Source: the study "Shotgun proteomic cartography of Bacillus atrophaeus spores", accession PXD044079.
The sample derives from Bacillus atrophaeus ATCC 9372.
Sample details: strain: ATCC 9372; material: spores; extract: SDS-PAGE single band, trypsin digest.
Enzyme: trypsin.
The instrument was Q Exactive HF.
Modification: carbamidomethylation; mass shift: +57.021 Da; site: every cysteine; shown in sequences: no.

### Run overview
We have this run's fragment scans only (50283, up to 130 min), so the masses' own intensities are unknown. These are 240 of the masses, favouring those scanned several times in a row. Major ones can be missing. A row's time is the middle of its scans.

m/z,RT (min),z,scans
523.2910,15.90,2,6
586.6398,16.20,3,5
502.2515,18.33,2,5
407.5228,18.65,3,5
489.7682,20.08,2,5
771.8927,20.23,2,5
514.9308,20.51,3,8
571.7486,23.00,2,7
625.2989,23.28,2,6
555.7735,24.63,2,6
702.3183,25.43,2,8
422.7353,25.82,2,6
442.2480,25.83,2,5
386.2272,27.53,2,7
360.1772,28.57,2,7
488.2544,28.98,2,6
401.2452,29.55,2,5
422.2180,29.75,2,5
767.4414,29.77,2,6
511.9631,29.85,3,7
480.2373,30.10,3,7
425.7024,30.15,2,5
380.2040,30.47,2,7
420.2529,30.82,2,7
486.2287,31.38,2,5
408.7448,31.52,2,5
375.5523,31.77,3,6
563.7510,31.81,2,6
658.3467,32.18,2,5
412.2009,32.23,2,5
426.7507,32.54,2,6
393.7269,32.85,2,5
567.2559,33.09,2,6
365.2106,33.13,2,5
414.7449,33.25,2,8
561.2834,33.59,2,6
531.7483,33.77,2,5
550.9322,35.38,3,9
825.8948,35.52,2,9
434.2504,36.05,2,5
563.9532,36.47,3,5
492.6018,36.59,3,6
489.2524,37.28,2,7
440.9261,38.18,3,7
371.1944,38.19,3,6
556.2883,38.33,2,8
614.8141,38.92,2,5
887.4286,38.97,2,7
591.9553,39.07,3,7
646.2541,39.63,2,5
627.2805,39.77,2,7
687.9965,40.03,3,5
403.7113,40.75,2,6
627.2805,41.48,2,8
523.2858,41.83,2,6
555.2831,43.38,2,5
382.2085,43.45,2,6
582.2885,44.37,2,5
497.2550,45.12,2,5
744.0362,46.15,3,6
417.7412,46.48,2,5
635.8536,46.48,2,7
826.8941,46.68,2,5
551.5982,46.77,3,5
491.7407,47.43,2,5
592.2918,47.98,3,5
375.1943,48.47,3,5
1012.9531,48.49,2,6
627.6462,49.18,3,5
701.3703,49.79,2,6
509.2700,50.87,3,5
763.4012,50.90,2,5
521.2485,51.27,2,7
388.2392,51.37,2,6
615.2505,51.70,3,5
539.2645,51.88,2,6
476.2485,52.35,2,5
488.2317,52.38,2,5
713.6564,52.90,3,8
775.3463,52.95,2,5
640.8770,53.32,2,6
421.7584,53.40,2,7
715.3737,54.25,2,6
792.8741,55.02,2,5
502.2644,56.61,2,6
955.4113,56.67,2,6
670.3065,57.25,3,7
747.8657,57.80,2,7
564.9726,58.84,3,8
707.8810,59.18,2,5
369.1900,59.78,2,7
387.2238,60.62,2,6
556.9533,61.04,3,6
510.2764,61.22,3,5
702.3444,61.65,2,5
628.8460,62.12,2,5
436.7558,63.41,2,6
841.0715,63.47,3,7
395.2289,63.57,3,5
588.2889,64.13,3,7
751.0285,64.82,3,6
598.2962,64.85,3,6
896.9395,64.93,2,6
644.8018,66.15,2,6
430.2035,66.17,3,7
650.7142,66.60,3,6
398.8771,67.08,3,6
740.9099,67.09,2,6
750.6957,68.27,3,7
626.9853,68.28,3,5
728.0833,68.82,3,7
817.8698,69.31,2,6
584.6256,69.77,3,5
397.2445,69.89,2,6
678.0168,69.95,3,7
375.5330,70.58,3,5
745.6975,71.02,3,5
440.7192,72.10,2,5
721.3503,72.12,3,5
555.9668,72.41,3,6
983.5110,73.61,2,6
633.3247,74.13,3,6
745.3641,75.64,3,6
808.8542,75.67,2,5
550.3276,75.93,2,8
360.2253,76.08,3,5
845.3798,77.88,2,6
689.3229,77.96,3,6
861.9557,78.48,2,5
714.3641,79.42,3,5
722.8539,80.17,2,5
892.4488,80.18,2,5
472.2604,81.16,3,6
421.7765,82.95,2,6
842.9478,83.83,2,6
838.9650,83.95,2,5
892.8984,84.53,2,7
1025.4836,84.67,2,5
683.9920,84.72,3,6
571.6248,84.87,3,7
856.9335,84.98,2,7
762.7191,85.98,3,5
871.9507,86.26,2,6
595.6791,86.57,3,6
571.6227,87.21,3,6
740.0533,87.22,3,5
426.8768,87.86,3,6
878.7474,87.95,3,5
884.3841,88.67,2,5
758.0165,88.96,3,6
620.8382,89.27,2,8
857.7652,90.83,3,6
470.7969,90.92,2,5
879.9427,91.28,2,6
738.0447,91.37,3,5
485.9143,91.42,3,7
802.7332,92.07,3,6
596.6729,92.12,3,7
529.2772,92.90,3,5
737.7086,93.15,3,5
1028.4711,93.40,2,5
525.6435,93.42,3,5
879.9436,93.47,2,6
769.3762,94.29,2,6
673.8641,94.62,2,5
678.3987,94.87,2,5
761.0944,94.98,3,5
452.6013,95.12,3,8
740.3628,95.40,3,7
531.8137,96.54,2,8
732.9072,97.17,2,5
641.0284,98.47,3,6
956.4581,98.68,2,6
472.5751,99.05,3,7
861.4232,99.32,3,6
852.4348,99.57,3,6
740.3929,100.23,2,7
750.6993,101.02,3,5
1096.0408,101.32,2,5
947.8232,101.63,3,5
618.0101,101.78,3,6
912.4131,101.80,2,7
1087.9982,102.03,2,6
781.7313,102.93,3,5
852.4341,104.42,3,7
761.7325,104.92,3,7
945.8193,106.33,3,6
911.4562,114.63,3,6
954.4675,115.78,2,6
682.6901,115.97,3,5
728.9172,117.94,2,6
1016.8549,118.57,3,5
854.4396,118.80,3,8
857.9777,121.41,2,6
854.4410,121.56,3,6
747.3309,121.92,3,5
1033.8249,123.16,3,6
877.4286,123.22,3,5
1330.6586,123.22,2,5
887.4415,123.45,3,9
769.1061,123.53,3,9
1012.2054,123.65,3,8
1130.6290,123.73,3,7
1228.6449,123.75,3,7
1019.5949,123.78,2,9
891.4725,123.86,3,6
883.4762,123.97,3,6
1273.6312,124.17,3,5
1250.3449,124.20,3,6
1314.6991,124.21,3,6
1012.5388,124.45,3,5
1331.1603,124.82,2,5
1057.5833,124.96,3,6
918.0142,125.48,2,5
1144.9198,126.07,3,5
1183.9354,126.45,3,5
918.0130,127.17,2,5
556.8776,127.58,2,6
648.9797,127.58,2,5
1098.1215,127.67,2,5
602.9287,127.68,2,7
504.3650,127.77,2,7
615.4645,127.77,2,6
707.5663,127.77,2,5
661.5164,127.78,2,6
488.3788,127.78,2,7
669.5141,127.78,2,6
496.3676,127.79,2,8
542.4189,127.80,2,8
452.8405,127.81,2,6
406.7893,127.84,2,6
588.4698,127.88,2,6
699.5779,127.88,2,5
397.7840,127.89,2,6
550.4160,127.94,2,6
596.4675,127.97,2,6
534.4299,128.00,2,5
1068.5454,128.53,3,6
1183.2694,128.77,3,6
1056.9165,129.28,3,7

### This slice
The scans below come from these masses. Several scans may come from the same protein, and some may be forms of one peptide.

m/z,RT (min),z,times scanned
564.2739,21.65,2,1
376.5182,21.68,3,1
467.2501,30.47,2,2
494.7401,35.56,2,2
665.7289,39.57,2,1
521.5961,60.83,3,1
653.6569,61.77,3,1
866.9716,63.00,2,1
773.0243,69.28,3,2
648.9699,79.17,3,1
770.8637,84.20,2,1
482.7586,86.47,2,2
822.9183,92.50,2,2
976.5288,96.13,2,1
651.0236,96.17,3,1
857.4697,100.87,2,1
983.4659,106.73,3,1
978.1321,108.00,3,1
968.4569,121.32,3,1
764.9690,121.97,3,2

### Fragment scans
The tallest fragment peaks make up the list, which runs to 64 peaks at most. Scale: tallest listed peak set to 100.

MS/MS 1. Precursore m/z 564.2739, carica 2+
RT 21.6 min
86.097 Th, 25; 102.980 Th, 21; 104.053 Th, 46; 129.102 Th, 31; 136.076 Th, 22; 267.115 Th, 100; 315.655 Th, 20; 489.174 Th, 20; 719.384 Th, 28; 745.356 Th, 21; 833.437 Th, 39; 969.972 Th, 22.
Possible sequences:
  MYNSDIKEK | fairly confident, 90%
Annotation: 86.10 -> Imm-L/I; 104.05 -> Imm-M; 129.10 -> y1-H2O; 136.08 -> Imm-Y; 267.12 -> a2; 719.38 -> y6; 833.44 -> y7

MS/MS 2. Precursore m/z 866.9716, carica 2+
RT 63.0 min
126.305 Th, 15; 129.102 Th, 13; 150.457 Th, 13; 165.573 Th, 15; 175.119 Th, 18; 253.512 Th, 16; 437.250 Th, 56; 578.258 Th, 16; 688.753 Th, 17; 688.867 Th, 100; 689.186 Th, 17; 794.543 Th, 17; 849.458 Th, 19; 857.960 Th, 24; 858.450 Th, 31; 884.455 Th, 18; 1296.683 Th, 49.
Possible sequences:
  KIDAANRDLALDYVR | fairly confident, 90%
Annotation: 175.12 -> y1; 437.25 -> y3; 688.87 -> y12++; 857.96 -> p-H2O++; 858.45 -> p-NH3++; 884.46 -> b8; 1296.68 -> b12

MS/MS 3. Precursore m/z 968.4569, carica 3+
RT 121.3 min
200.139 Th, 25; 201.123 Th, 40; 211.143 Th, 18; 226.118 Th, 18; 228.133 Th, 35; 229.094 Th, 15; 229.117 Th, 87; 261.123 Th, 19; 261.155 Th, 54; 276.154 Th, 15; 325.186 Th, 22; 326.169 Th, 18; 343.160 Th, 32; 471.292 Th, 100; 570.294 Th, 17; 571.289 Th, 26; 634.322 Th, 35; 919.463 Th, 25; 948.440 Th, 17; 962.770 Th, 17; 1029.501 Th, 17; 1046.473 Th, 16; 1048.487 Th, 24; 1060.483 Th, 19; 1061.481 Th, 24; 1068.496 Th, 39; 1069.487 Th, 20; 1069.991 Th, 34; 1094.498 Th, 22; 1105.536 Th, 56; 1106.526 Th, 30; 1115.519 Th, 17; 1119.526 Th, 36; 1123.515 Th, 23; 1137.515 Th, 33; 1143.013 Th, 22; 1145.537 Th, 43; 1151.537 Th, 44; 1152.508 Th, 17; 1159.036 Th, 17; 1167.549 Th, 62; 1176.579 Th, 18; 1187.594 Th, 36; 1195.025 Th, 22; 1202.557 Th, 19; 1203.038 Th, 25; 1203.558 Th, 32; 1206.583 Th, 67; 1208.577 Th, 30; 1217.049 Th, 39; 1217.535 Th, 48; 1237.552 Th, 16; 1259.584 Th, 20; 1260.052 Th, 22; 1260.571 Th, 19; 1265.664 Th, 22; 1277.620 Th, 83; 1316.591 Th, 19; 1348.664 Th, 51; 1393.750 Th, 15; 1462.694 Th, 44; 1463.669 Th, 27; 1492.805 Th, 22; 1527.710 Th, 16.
Possible sequences: no peptide assigned
A peptide near this m/z would explain some peaks: IGVGFNAATGEWVNMIEK/2 at m/z 968.49, with 276.15 -> y2; 634.32 -> y5; 1105.54 -> y9; 1206.58 -> y10; 1277.62 -> y11; 1348.66 -> y12; 1462.69 -> y13

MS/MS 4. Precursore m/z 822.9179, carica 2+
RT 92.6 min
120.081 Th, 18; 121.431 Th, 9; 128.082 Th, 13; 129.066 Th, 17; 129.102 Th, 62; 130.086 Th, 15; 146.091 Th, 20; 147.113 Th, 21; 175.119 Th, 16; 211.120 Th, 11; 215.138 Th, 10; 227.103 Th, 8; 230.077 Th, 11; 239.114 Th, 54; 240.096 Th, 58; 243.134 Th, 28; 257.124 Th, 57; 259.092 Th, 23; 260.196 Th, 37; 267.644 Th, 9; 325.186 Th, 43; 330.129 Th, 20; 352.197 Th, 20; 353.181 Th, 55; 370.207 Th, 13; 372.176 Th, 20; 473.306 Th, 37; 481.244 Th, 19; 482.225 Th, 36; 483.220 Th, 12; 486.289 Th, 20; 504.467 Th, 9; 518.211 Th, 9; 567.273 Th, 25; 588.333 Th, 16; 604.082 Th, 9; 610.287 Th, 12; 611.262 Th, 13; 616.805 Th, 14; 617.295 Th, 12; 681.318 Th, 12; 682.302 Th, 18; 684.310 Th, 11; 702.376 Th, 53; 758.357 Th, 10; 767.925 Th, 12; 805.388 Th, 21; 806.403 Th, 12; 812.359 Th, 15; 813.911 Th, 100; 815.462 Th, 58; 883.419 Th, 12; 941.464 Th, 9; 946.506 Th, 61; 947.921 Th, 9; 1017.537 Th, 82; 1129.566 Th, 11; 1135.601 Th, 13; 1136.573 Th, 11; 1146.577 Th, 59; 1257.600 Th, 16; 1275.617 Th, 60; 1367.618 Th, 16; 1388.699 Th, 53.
Possible sequences:
  QQIEEAMLNDNVLK | confident, 99%
Annotation: 129.10 -> y1-H2O; 130.09 -> y1-NH3; 147.11 -> y1; 215.14 -> int IE-CO; 230.08 -> int ND; 239.11 -> b2-H2O; 240.10 -> b2-NH3; 243.13 -> int IE; 257.12 -> b2; 259.09 -> int EE; 260.20 -> y2; 330.13 -> int EEA; 352.20 -> b3-H2O; 353.18 -> b3-NH3; 370.21 -> b3; 372.18 -> int IEE; 473.31 -> y4; 481.24 -> b4-H2O; 482.23 -> b4-NH3; 588.33 -> y5; 610.29 -> b5-H2O; 611.26 -> b5-NH3; 681.32 -> b6-H2O; 682.30 -> b6-NH3; 702.38 -> y6; 812.36 -> b7-H2O; 813.91 -> p-H2O++; 815.46 -> y7; 946.51 -> y8; 1017.54 -> y9; 1146.58 -> y10; 1257.60 -> y11-H2O; 1275.62 -> y11; 1367.62 -> b12-H2O; 1388.70 -> y12

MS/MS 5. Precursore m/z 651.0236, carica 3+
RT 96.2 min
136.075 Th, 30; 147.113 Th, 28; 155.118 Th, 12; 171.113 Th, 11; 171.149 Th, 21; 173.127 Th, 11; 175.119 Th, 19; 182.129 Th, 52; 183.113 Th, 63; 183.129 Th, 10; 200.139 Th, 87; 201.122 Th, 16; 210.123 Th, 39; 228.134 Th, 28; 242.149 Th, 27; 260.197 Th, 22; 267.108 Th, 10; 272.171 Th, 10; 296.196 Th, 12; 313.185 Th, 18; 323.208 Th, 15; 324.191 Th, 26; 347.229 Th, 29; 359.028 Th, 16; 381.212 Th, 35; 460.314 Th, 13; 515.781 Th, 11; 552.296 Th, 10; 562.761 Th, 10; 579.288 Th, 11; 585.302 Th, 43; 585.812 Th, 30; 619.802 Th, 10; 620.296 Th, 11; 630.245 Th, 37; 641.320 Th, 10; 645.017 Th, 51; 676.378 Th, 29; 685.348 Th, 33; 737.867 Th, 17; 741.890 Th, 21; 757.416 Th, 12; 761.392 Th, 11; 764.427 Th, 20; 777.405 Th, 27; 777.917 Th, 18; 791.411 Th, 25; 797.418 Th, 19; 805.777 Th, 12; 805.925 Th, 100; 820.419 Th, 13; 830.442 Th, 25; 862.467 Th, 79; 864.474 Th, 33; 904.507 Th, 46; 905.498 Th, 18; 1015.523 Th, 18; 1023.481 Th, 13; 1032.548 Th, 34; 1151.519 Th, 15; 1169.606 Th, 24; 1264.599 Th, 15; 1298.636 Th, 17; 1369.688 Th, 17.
Possible sequences:
  QVIGAIAEHQLDSELSLK | confident, 99%
Annotation: 147.11 -> y1; 171.11 -> int IG; 173.13 -> int LS-CO; 183.11 -> int LS-H2O; 200.14 -> a2; 201.12 -> int LS; 210.12 -> b2-H2O; 228.13 -> b2; 242.15 -> int QL; 260.20 -> y2; 267.11 -> int EH; 313.19 -> int GAIA; 323.21 -> b3-H2O; 324.19 -> b3-NH3; 347.23 -> y3; 381.21 -> b4-NH3; 460.31 -> y4; 585.30 -> y10++; 641.32 -> y11-NH3++; 645.02 -> p-H2O+++; 676.38 -> y6; 685.35 -> y12++; 737.87 -> b14-NH3++; 741.89 -> y13++; 764.43 -> b8-H2O; 777.41 -> y14++; 791.41 -> y7; 797.42 -> y15-NH3++; 805.93 -> y15++; 862.47 -> y16++; 904.51 -> y8; 1015.52 -> y9-NH3; 1032.55 -> y9; 1169.61 -> y10; 1298.64 -> y11; 1369.69 -> y12

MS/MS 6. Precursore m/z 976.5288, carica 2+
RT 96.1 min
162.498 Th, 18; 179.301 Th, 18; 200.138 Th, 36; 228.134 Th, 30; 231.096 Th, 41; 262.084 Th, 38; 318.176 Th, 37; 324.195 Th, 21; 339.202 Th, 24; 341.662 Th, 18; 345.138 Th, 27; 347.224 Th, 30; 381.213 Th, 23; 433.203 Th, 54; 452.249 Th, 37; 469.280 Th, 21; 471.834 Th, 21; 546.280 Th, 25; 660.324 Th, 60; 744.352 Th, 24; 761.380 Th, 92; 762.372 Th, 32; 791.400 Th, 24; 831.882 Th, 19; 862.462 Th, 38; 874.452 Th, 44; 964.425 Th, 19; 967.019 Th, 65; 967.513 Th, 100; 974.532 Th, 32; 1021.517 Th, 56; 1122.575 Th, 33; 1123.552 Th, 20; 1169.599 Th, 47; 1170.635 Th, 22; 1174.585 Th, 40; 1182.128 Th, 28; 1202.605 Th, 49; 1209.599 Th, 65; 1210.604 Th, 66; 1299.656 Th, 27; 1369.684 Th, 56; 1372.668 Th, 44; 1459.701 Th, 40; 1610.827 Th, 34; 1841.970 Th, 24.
Possible sequences:
  QVIGAIAEHQLDSELSLK picked at isotope +1 | fairly confident, 90%
Annotation: 200.14 -> a2; 228.13 -> b2; 324.20 -> b3-NH3; 347.22 -> y3; 381.21 -> b4-NH3; 452.25 -> b5-NH3; 469.28 -> b5; 791.40 -> y7; 862.46 -> y16++; 967.02 -> p-H2O++; 967.51 -> p-NH3++; 1169.60 -> y10; 1369.68 -> y12; 1610.83 -> y15

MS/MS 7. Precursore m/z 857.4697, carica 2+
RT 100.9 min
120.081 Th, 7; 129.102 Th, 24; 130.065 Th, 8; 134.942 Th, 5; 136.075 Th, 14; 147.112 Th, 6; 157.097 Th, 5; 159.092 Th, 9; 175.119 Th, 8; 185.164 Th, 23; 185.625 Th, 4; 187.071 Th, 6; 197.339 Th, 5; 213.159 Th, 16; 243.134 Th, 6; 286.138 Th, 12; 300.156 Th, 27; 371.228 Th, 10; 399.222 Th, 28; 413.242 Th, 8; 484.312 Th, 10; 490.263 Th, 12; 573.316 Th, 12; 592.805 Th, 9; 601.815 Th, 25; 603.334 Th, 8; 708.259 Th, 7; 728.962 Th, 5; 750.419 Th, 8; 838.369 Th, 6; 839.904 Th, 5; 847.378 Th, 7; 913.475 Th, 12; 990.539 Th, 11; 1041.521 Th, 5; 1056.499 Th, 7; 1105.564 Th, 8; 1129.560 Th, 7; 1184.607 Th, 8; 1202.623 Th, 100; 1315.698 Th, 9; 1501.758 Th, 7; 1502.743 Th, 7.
Possible sequences: unassigned

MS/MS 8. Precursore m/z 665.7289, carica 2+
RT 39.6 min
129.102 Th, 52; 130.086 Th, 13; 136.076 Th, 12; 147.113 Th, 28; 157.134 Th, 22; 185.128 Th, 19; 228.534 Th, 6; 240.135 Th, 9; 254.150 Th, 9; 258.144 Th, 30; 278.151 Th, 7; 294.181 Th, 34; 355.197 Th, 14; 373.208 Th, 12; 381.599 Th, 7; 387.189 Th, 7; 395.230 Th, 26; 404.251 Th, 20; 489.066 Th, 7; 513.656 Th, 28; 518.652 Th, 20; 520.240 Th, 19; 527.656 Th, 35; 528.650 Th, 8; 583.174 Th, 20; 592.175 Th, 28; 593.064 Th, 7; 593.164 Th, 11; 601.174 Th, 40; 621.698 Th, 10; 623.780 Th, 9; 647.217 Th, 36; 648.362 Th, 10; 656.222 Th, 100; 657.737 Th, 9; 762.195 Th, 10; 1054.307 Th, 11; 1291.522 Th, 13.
Possible sequences: no peptide assigned

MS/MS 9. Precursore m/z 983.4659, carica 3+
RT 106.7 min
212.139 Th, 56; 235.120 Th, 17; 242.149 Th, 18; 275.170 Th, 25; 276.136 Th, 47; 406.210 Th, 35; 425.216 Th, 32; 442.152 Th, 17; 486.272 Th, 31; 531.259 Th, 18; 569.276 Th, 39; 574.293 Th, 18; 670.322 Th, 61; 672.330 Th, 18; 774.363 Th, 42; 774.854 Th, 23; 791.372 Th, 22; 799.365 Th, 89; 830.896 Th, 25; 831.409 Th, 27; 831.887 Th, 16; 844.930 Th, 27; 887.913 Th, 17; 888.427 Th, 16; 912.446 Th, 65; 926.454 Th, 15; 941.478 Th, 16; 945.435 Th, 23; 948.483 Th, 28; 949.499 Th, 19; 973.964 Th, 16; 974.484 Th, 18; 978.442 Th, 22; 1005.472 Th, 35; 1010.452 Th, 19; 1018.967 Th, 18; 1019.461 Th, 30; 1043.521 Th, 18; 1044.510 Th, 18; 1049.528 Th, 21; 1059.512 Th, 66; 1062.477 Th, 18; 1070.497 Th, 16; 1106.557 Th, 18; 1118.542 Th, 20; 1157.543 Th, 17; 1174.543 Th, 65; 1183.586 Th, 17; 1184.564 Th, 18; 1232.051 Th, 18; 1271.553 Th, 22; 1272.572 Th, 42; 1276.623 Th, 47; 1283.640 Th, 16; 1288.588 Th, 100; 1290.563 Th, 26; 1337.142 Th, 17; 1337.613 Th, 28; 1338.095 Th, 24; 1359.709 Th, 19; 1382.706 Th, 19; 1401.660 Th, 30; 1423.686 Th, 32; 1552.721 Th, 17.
Possible sequences:
  M[Oxidation]KPLPHEVTGPDNDLNDFIETYMQK | confident, 99%
Annotation: 212.14 -> b2-CH4SO; 235.12 -> int PH; 275.17 -> y2; 276.14 -> b2; 406.21 -> y3; 425.22 -> b7++; 442.15 -> int PDND; 486.27 -> b4; 569.28 -> y4; 574.29 -> int PLPHE; 670.32 -> y5; 774.36 -> b14++; 799.37 -> y6; 830.90 -> b15++; 831.41 -> b7-H2O; 887.91 -> b16++; 912.45 -> y7; 945.44 -> b17++; 948.48 -> b8; 1010.45 -> b18-NH3++; 1018.97 -> b18++; 1019.46 -> b18++ 13C; 1049.53 -> b9; 1059.51 -> y8; 1106.56 -> b10; 1174.54 -> y9; 1232.05 -> y21++; 1271.55 -> y10-NH3; 1288.59 -> y10; 1337.14 -> y23++; 1337.61 -> b23++; 1401.66 -> y11

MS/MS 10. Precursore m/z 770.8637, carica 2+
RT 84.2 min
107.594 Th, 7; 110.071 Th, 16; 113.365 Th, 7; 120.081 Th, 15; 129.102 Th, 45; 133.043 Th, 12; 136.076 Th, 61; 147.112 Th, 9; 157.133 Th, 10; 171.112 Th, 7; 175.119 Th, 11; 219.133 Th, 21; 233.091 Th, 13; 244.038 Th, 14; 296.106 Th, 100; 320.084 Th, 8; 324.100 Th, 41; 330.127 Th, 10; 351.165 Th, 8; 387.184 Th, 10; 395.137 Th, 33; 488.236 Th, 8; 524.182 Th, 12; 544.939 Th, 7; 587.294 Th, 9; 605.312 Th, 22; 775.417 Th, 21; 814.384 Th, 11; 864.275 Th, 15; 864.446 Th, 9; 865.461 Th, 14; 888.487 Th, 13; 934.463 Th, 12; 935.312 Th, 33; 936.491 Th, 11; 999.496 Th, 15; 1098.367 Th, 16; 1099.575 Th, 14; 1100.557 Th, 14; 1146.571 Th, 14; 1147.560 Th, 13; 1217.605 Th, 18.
Possible sequences:
  CYAEELGLKEETV | confident, 99%
Annotation: 133.04 -> a1; 136.08 -> Imm-Y; 171.11 -> int LG; 219.13 -> y2; 296.11 -> a2; 324.10 -> b2; 330.13 -> int AEE; 387.18 -> int KEE; 395.14 -> b3; 488.24 -> int KEET; 524.18 -> b4; 587.29 -> y5-H2O; 605.31 -> y5; 775.42 -> y7; 1146.57 -> y10; 1217.61 -> y11

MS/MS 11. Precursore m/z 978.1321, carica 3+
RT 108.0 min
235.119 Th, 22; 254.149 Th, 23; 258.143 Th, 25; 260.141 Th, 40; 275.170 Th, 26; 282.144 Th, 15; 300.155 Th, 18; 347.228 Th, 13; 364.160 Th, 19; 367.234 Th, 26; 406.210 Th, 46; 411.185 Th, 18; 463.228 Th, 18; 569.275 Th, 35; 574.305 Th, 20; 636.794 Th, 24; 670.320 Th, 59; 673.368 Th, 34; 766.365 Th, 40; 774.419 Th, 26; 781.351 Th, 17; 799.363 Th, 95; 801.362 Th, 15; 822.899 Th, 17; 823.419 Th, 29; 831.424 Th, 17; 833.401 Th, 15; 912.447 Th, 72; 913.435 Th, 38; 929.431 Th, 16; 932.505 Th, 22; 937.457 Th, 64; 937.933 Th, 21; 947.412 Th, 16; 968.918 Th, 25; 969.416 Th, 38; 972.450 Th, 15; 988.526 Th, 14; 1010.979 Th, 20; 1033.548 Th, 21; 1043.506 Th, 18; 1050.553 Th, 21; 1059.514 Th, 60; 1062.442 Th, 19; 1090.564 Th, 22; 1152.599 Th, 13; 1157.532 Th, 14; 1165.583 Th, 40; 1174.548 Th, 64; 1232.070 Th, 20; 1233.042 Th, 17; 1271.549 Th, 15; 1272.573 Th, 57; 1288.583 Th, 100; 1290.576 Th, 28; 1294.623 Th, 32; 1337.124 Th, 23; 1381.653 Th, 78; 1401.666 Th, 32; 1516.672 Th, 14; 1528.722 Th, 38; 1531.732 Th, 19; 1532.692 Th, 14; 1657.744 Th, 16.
Against scan 9, this peptide measures about 16.00 Da lighter. Recurring here: that scan's y6, y7, y8, y9, y10, y11, y21++ and y23++. Moved by the same mass, divided by the ion's charge: that scan's b2 to 260.14, b9 to 1033.55, b10 to 1090.56, b14++ to 766.37, b15++ to 822.90.
Possible sequences:
  MKPLPHEVTGPDNDLNDFIETYMQK | confident, 99%
Annotation: 235.12 -> int PH; 258.14 -> y2-NH3; 260.14 -> b2; 275.17 -> y2; 364.16 -> int PHE; 406.21 -> y3; 463.23 -> int PHEV; 569.28 -> y4; 670.32 -> y5; 673.37 -> int PLPHEV; 766.37 -> b14++; 781.35 -> y6-H2O; 799.36 -> y6; 822.90 -> b15++; 912.45 -> y7; 932.51 -> b8; 972.45 -> p-NH3+++; 1010.98 -> b18++; 1033.55 -> b9; 1059.51 -> y8; 1090.56 -> b10; 1174.55 -> y9; 1232.07 -> y21++; 1271.55 -> y10-NH3; 1288.58 -> y10; 1337.12 -> y23++; 1401.67 -> y11; 1531.73 -> b14

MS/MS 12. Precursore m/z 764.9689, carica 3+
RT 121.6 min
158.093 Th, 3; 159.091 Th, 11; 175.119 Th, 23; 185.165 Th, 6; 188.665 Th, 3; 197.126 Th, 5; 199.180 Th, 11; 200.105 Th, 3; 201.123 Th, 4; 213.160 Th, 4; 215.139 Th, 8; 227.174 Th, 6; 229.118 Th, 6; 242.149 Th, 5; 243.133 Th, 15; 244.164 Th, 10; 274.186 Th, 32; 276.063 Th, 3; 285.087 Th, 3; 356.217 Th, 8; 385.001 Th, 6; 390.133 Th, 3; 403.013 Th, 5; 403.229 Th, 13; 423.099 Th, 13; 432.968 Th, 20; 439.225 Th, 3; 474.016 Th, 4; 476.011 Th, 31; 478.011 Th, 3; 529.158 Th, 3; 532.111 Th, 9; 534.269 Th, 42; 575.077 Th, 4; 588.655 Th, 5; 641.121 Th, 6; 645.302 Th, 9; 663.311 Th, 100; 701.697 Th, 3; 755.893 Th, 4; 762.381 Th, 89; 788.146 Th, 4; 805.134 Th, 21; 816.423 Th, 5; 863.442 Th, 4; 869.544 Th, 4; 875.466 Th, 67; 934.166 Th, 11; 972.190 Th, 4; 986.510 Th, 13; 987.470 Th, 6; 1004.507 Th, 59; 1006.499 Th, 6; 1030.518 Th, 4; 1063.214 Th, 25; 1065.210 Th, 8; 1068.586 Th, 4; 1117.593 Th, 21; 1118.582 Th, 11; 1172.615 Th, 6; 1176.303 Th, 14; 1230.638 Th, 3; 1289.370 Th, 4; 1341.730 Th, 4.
Possible sequences: unknown

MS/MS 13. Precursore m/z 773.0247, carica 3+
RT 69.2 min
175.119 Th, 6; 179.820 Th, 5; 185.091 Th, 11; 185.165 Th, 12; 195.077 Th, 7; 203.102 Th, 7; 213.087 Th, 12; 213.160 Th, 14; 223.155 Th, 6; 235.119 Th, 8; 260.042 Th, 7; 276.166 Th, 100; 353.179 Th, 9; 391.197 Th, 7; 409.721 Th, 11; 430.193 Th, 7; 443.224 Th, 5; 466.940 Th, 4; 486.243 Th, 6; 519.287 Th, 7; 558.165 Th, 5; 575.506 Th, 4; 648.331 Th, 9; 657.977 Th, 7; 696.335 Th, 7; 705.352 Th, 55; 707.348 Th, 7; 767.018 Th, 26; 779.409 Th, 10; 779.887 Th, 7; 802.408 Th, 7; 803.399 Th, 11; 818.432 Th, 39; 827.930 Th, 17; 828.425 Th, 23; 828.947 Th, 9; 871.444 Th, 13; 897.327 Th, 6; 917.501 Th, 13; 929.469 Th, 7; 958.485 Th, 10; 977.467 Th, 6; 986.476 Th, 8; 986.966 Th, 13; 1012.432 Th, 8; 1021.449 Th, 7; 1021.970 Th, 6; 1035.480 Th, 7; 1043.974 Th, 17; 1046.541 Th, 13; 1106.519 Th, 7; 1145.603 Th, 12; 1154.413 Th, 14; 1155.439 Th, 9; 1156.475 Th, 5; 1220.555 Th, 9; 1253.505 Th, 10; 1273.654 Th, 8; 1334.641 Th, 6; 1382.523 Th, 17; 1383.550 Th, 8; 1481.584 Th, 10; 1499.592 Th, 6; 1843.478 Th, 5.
Possible sequences:
  ETDDDSPHFQVEVIGEKDTR | confident, 99%
Annotation: 175.12 -> y1; 185.09 -> int SP; 185.17 -> int VI-CO; 203.10 -> a2; 213.09 -> b2-H2O; 213.16 -> int VI; 235.12 -> int PH; 276.17 -> y2; 353.18 -> y6++; 391.20 -> y3; 409.72 -> y7++; 430.19 -> int GEKD; 519.29 -> y4; 558.17 -> b5-H2O; 648.33 -> y5; 705.35 -> y6; 767.02 -> p-H2O+++; 779.41 -> y13++; 818.43 -> y7; 827.93 -> y14++; 828.43 -> y14++ 13C; 871.44 -> y15++; 897.33 -> b8; 917.50 -> y8; 977.47 -> y17-H2O++; 986.48 -> y17++; 1012.43 -> b18-H2O++; 1021.45 -> b18++; 1035.48 -> y18-NH3++; 1043.97 -> y18++; 1046.54 -> y9; 1145.60 -> y10; 1253.51 -> b11-H2O; 1273.65 -> y11; 1383.55 -> b12-NH3

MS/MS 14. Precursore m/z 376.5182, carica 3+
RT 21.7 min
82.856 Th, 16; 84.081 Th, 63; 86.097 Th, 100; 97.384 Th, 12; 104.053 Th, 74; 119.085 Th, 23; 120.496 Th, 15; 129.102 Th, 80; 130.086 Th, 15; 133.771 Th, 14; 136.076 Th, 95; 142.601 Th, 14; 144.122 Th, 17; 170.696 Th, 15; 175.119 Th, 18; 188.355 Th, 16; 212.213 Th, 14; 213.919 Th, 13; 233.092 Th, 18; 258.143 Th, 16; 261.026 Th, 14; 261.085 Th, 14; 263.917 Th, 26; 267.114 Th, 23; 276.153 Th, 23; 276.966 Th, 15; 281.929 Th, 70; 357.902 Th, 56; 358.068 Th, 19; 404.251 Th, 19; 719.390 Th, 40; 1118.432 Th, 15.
Possible sequences:
  MYNSDIKEK | fairly confident, 90%
Annotation: 84.08 -> Imm-K-NH3; 86.10 -> Imm-L/I; 104.05 -> Imm-M; 129.10 -> y1-H2O; 130.09 -> y1-NH3; 136.08 -> Imm-Y; 258.14 -> y2-H2O; 267.11 -> a2; 276.15 -> y2; 404.25 -> y3; 719.39 -> y6

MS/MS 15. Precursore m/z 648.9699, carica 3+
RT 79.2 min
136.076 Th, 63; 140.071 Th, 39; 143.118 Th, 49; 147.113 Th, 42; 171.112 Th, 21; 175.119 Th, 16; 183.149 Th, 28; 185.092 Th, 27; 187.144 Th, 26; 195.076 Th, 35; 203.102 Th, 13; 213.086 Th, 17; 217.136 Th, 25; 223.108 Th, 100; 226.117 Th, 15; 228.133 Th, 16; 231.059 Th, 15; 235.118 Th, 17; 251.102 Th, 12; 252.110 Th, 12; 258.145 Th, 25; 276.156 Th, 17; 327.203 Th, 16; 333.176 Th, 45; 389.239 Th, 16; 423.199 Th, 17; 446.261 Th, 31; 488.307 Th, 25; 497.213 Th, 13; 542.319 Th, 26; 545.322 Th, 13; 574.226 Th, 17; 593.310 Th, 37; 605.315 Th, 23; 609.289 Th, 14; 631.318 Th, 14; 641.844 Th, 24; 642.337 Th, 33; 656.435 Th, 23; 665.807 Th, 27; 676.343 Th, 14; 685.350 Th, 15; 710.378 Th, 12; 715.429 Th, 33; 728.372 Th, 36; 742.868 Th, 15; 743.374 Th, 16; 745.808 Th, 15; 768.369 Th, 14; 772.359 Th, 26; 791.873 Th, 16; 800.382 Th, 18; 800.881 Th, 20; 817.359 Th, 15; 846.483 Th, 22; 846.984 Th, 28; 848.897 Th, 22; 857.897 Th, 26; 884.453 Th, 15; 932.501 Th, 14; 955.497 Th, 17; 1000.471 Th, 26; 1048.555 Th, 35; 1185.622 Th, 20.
Against scan 13, this peptide measures about 372.16 Da lighter. Shifted by that mass, divided by the ion's charge: that scan's y7 to 446.26 (y4 here), y14++ to 641.84 (y11++ here), y15++ to 685.35 (y12++ here), y17++ to 800.38 (y14++ here), y18++ to 857.90 (y15++ here).
Possible sequences:
  ETDDDSPHFQVEVIGEK | fairly confident, 90%
Annotation: 147.11 -> y1; 203.10 -> a2; 213.09 -> b2-H2O; 258.15 -> y2-H2O; 276.16 -> y2; 333.18 -> y3; 446.26 -> y4; 545.32 -> y5; 593.31 -> y10++; 641.84 -> y11++; 676.34 -> y12-H2O++; 685.35 -> y12++; 742.87 -> y13++; 743.37 -> y13++ 13C; 791.87 -> y14-NH3++; 800.38 -> y14++; 800.88 -> y14++ 13C; 848.90 -> y15-H2O++; 857.90 -> y15++; 1048.56 -> y9; 1185.62 -> y10
Another precursor seems to contribute: SYGEHVVLDKVNIVIEK/3 at m/z 648.03, with 251.10 -> b2; 389.24 -> y3; 488.31 -> y4; 574.23 -> b5; 715.43 -> y6; 772.36 -> b7; 1000.47 -> b9

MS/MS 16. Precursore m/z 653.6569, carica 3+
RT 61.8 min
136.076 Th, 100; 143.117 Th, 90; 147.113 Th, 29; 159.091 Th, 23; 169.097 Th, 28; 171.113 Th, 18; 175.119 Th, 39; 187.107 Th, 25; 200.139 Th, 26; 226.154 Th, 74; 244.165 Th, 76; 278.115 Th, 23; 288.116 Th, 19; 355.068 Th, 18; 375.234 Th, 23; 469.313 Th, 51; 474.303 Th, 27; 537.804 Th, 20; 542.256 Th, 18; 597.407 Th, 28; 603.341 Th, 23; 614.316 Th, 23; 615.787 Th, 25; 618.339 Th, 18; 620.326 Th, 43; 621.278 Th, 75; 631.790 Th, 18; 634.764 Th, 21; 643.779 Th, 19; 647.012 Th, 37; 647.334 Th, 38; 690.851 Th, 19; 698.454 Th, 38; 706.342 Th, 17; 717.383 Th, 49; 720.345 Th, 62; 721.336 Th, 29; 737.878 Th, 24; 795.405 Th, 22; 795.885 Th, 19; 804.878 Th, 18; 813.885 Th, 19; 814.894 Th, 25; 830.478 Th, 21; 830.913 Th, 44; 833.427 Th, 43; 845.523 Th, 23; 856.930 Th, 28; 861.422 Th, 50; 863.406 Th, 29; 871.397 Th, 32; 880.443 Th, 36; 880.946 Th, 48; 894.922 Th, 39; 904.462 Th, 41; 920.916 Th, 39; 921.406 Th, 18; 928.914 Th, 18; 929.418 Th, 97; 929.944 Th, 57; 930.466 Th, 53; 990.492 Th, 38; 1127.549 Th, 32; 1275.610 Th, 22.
Possible sequences:
  AVYNMKDYINEDEVKK | fairly confident, 90%
Annotation: 136.08 -> Imm-Y; 143.12 -> a2; 147.11 -> y1; 171.11 -> b2; 618.34 -> y5; 690.85 -> y11++; 804.88 -> y13-NH3++; 861.42 -> y7; 894.92 -> y14++
Another precursor seems to contribute: VDDTNHFHCLNEVSIR/3 at m/z 652.64, with 175.12 -> y1; 375.23 -> y3; 474.30 -> y4; 603.34 -> y5; 717.38 -> y6

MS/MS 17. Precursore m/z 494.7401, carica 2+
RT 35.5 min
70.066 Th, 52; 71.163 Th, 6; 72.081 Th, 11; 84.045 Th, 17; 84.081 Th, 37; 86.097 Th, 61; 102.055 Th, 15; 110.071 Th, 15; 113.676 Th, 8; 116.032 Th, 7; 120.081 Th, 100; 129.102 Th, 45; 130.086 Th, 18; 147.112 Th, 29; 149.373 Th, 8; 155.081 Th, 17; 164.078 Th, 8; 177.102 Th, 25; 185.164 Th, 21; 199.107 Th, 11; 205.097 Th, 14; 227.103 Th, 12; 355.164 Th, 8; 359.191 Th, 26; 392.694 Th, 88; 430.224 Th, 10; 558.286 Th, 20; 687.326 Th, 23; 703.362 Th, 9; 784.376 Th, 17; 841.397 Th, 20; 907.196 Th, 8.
Possible sequences:
  FGPEQAPDK | confident, 99%
Annotation: 70.07 -> Imm-P; 84.05 -> Imm-E-H2O; 84.08 -> Imm-K-NH3; 102.06 -> Imm-E; 120.08 -> Imm-F; 129.10 -> y1-H2O; 130.09 -> y1-NH3; 147.11 -> y1; 155.08 -> int GP; 177.10 -> a2; 199.11 -> int PE-CO; 205.10 -> b2; 227.10 -> int PE; 359.19 -> y3; 392.69 -> y7++; 430.22 -> y4; 558.29 -> y5; 687.33 -> y6; 784.38 -> y7; 841.40 -> y8

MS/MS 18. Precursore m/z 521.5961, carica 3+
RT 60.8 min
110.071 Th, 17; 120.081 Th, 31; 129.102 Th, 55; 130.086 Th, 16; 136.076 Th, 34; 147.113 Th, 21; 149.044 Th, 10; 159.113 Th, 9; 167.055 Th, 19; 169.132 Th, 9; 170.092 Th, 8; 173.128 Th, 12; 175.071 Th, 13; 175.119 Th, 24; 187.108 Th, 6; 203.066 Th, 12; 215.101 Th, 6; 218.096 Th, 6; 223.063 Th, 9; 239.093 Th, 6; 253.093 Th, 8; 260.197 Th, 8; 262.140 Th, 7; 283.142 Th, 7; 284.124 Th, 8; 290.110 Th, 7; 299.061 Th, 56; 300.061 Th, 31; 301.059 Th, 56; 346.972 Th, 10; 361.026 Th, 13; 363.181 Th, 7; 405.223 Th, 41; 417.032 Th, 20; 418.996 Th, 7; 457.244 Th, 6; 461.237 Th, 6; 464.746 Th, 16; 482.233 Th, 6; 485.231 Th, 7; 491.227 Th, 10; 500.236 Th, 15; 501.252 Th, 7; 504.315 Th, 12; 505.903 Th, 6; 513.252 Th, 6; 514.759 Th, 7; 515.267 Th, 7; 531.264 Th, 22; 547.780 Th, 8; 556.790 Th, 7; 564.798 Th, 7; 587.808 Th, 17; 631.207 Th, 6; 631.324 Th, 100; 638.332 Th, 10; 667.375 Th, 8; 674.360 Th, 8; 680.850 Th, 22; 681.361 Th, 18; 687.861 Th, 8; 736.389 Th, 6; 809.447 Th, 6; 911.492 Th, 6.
Possible sequences:
  DSVSLHDARFPYR | confident, 99%
Annotation: 110.07 -> Imm-H; 120.08 -> Imm-F; 136.08 -> Imm-Y; 175.07 -> a2; 175.12 -> y1; 203.07 -> b2; 283.14 -> y4-NH3++; 284.12 -> b3-H2O; 405.22 -> y6++; 482.23 -> b9-H2O++; 531.26 -> y8++; 587.81 -> y9++; 631.32 -> y10++; 680.85 -> y11++; 809.45 -> y6

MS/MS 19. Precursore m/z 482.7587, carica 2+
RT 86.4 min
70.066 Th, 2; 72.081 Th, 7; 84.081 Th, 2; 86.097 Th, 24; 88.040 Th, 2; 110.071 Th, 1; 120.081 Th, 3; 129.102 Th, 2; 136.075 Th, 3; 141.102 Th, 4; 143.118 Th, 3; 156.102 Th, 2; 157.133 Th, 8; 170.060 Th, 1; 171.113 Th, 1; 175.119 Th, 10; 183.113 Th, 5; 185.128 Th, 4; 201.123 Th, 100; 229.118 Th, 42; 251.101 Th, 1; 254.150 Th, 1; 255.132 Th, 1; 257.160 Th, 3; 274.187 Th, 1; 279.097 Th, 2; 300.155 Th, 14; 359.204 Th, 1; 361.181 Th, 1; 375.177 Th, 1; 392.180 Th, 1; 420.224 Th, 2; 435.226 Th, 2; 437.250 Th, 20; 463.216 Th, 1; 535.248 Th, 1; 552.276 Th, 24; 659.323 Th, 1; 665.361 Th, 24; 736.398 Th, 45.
Possible sequences:
  DLALDYVR | confident, 99%
Annotation: 72.08 -> Imm-V; 86.10 -> Imm-L/I; 88.04 -> a1; 136.08 -> Imm-Y; 157.13 -> int LA-CO; 175.12 -> y1; 185.13 -> int LA; 201.12 -> a2; 229.12 -> b2; 251.10 -> int DY-CO; 257.16 -> y2-NH3; 274.19 -> y2; 279.10 -> int DY; 300.16 -> b3; 392.18 -> int LDY; 420.22 -> y3-NH3; 437.25 -> y3; 463.22 -> int ALDY; 535.25 -> y4-NH3; 552.28 -> y4; 665.36 -> y5; 736.40 -> y6

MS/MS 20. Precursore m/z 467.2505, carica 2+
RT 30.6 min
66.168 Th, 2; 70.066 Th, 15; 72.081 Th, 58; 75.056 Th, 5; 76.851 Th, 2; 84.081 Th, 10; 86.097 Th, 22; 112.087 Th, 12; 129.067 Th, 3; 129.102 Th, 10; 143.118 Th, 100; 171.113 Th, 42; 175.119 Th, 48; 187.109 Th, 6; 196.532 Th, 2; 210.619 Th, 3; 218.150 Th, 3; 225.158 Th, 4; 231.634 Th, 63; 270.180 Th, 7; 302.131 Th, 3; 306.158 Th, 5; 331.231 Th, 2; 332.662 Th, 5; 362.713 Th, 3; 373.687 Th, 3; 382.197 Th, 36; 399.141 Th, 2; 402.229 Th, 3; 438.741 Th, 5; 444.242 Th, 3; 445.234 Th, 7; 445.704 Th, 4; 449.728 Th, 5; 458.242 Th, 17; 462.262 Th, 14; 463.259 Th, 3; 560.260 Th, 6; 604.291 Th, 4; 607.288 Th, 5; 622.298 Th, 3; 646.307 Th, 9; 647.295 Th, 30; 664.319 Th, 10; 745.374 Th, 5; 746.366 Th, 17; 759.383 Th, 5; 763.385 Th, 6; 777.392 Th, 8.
Possible sequences:
  GIVSDMRR | confident, 99%
Annotation: 72.08 -> Imm-V; 86.10 -> Imm-L/I; 112.09 -> Imm-R-NH3; 143.12 -> a2; 171.11 -> b2; 175.12 -> y1; 187.11 -> int VS; 270.18 -> b3; 332.66 -> y5++; 373.69 -> y6-NH3++; 382.20 -> y6++; 438.74 -> y7++; 445.23 -> y3-NH3; 458.24 -> p-H2O++; 462.26 -> y3; 560.26 -> y4-NH3; 646.31 -> y5-H2O; 647.30 -> y5-NH3; 664.32 -> y5; 745.37 -> y6-H2O; 746.37 -> y6-NH3; 759.38 -> b7; 763.39 -> y6

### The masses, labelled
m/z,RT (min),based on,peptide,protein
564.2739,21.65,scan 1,MYNSDIKEK,Integrase phage SPbeta (A0ABN3Z8P0)
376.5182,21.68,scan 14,MYNSDIKEK,Integrase phage SPbeta (A0ABN3Z8P0)
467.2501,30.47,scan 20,GIVSDMRR,DUF2278 family protein (A0ABM5M0W9)
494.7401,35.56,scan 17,FGPEQAPDK,DUF2278 family protein (A0ABM5M0W9)
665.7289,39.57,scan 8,not assigned,-
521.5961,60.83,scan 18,DSVSLHDARFPYR,Competence protein (A0ABM5LUV0)
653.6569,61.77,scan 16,AVYNMKDYINEDEVKK,Integrase phage SPbeta (A0ABN3Z8P0)
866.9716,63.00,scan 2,KIDAANRDLALDYVR,DUF2278 family protein (A0ABM5M0W9)
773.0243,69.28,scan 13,ETDDDSPHFQVEVIGEKDTR,DUF2278 family protein (A0ABM5M0W9)
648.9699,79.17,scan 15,ETDDDSPHFQVEVIGEK,DUF2278 family protein (A0ABM5M0W9)
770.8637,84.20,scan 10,CYAEELGLKEETV,Integrase phage SPbeta (A0ABN3Z8P0)
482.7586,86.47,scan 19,DLALDYVR,DUF2278 family protein (A0ABM5M0W9)
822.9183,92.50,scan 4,QQIEEAMLNDNVLK,Integrase phage SPbeta (A0ABN3Z8P0)
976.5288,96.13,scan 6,QVIGAIAEHQLDSELSLK picked at isotope +1,proline dehydrogenase (A0ABM5M146)
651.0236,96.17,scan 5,QVIGAIAEHQLDSELSLK,proline dehydrogenase (A0ABM5M146)
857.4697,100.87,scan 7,not assigned,-
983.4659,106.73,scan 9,M[Oxidation]KPLPHEVTGPDNDLNDFIETYMQK,DUF2278 family protein (A0ABM5M0W9)
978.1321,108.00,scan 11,MKPLPHEVTGPDNDLNDFIETYMQK,DUF2278 family protein (A0ABM5M0W9)
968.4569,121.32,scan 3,not assigned,-
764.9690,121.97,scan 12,not assigned,-

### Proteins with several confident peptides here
- Scans 1, 4, 10, 14 and 16: 4 peptides of Integrase phage SPbeta (BATR1942_07680, A0ABN3Z8P0). These scans cover residues 1-9, 151-164 and 297-325 of its 325 residues.
- Scans 2, 9, 11, 13, 15, 17, 19 and 20: 7 peptides of DUF2278 family protein (BATR1942_13790, A0ABM5M0W9). These scans cover residues 11-38, 79-93, 102-126 and 141-149 of its 225 residues.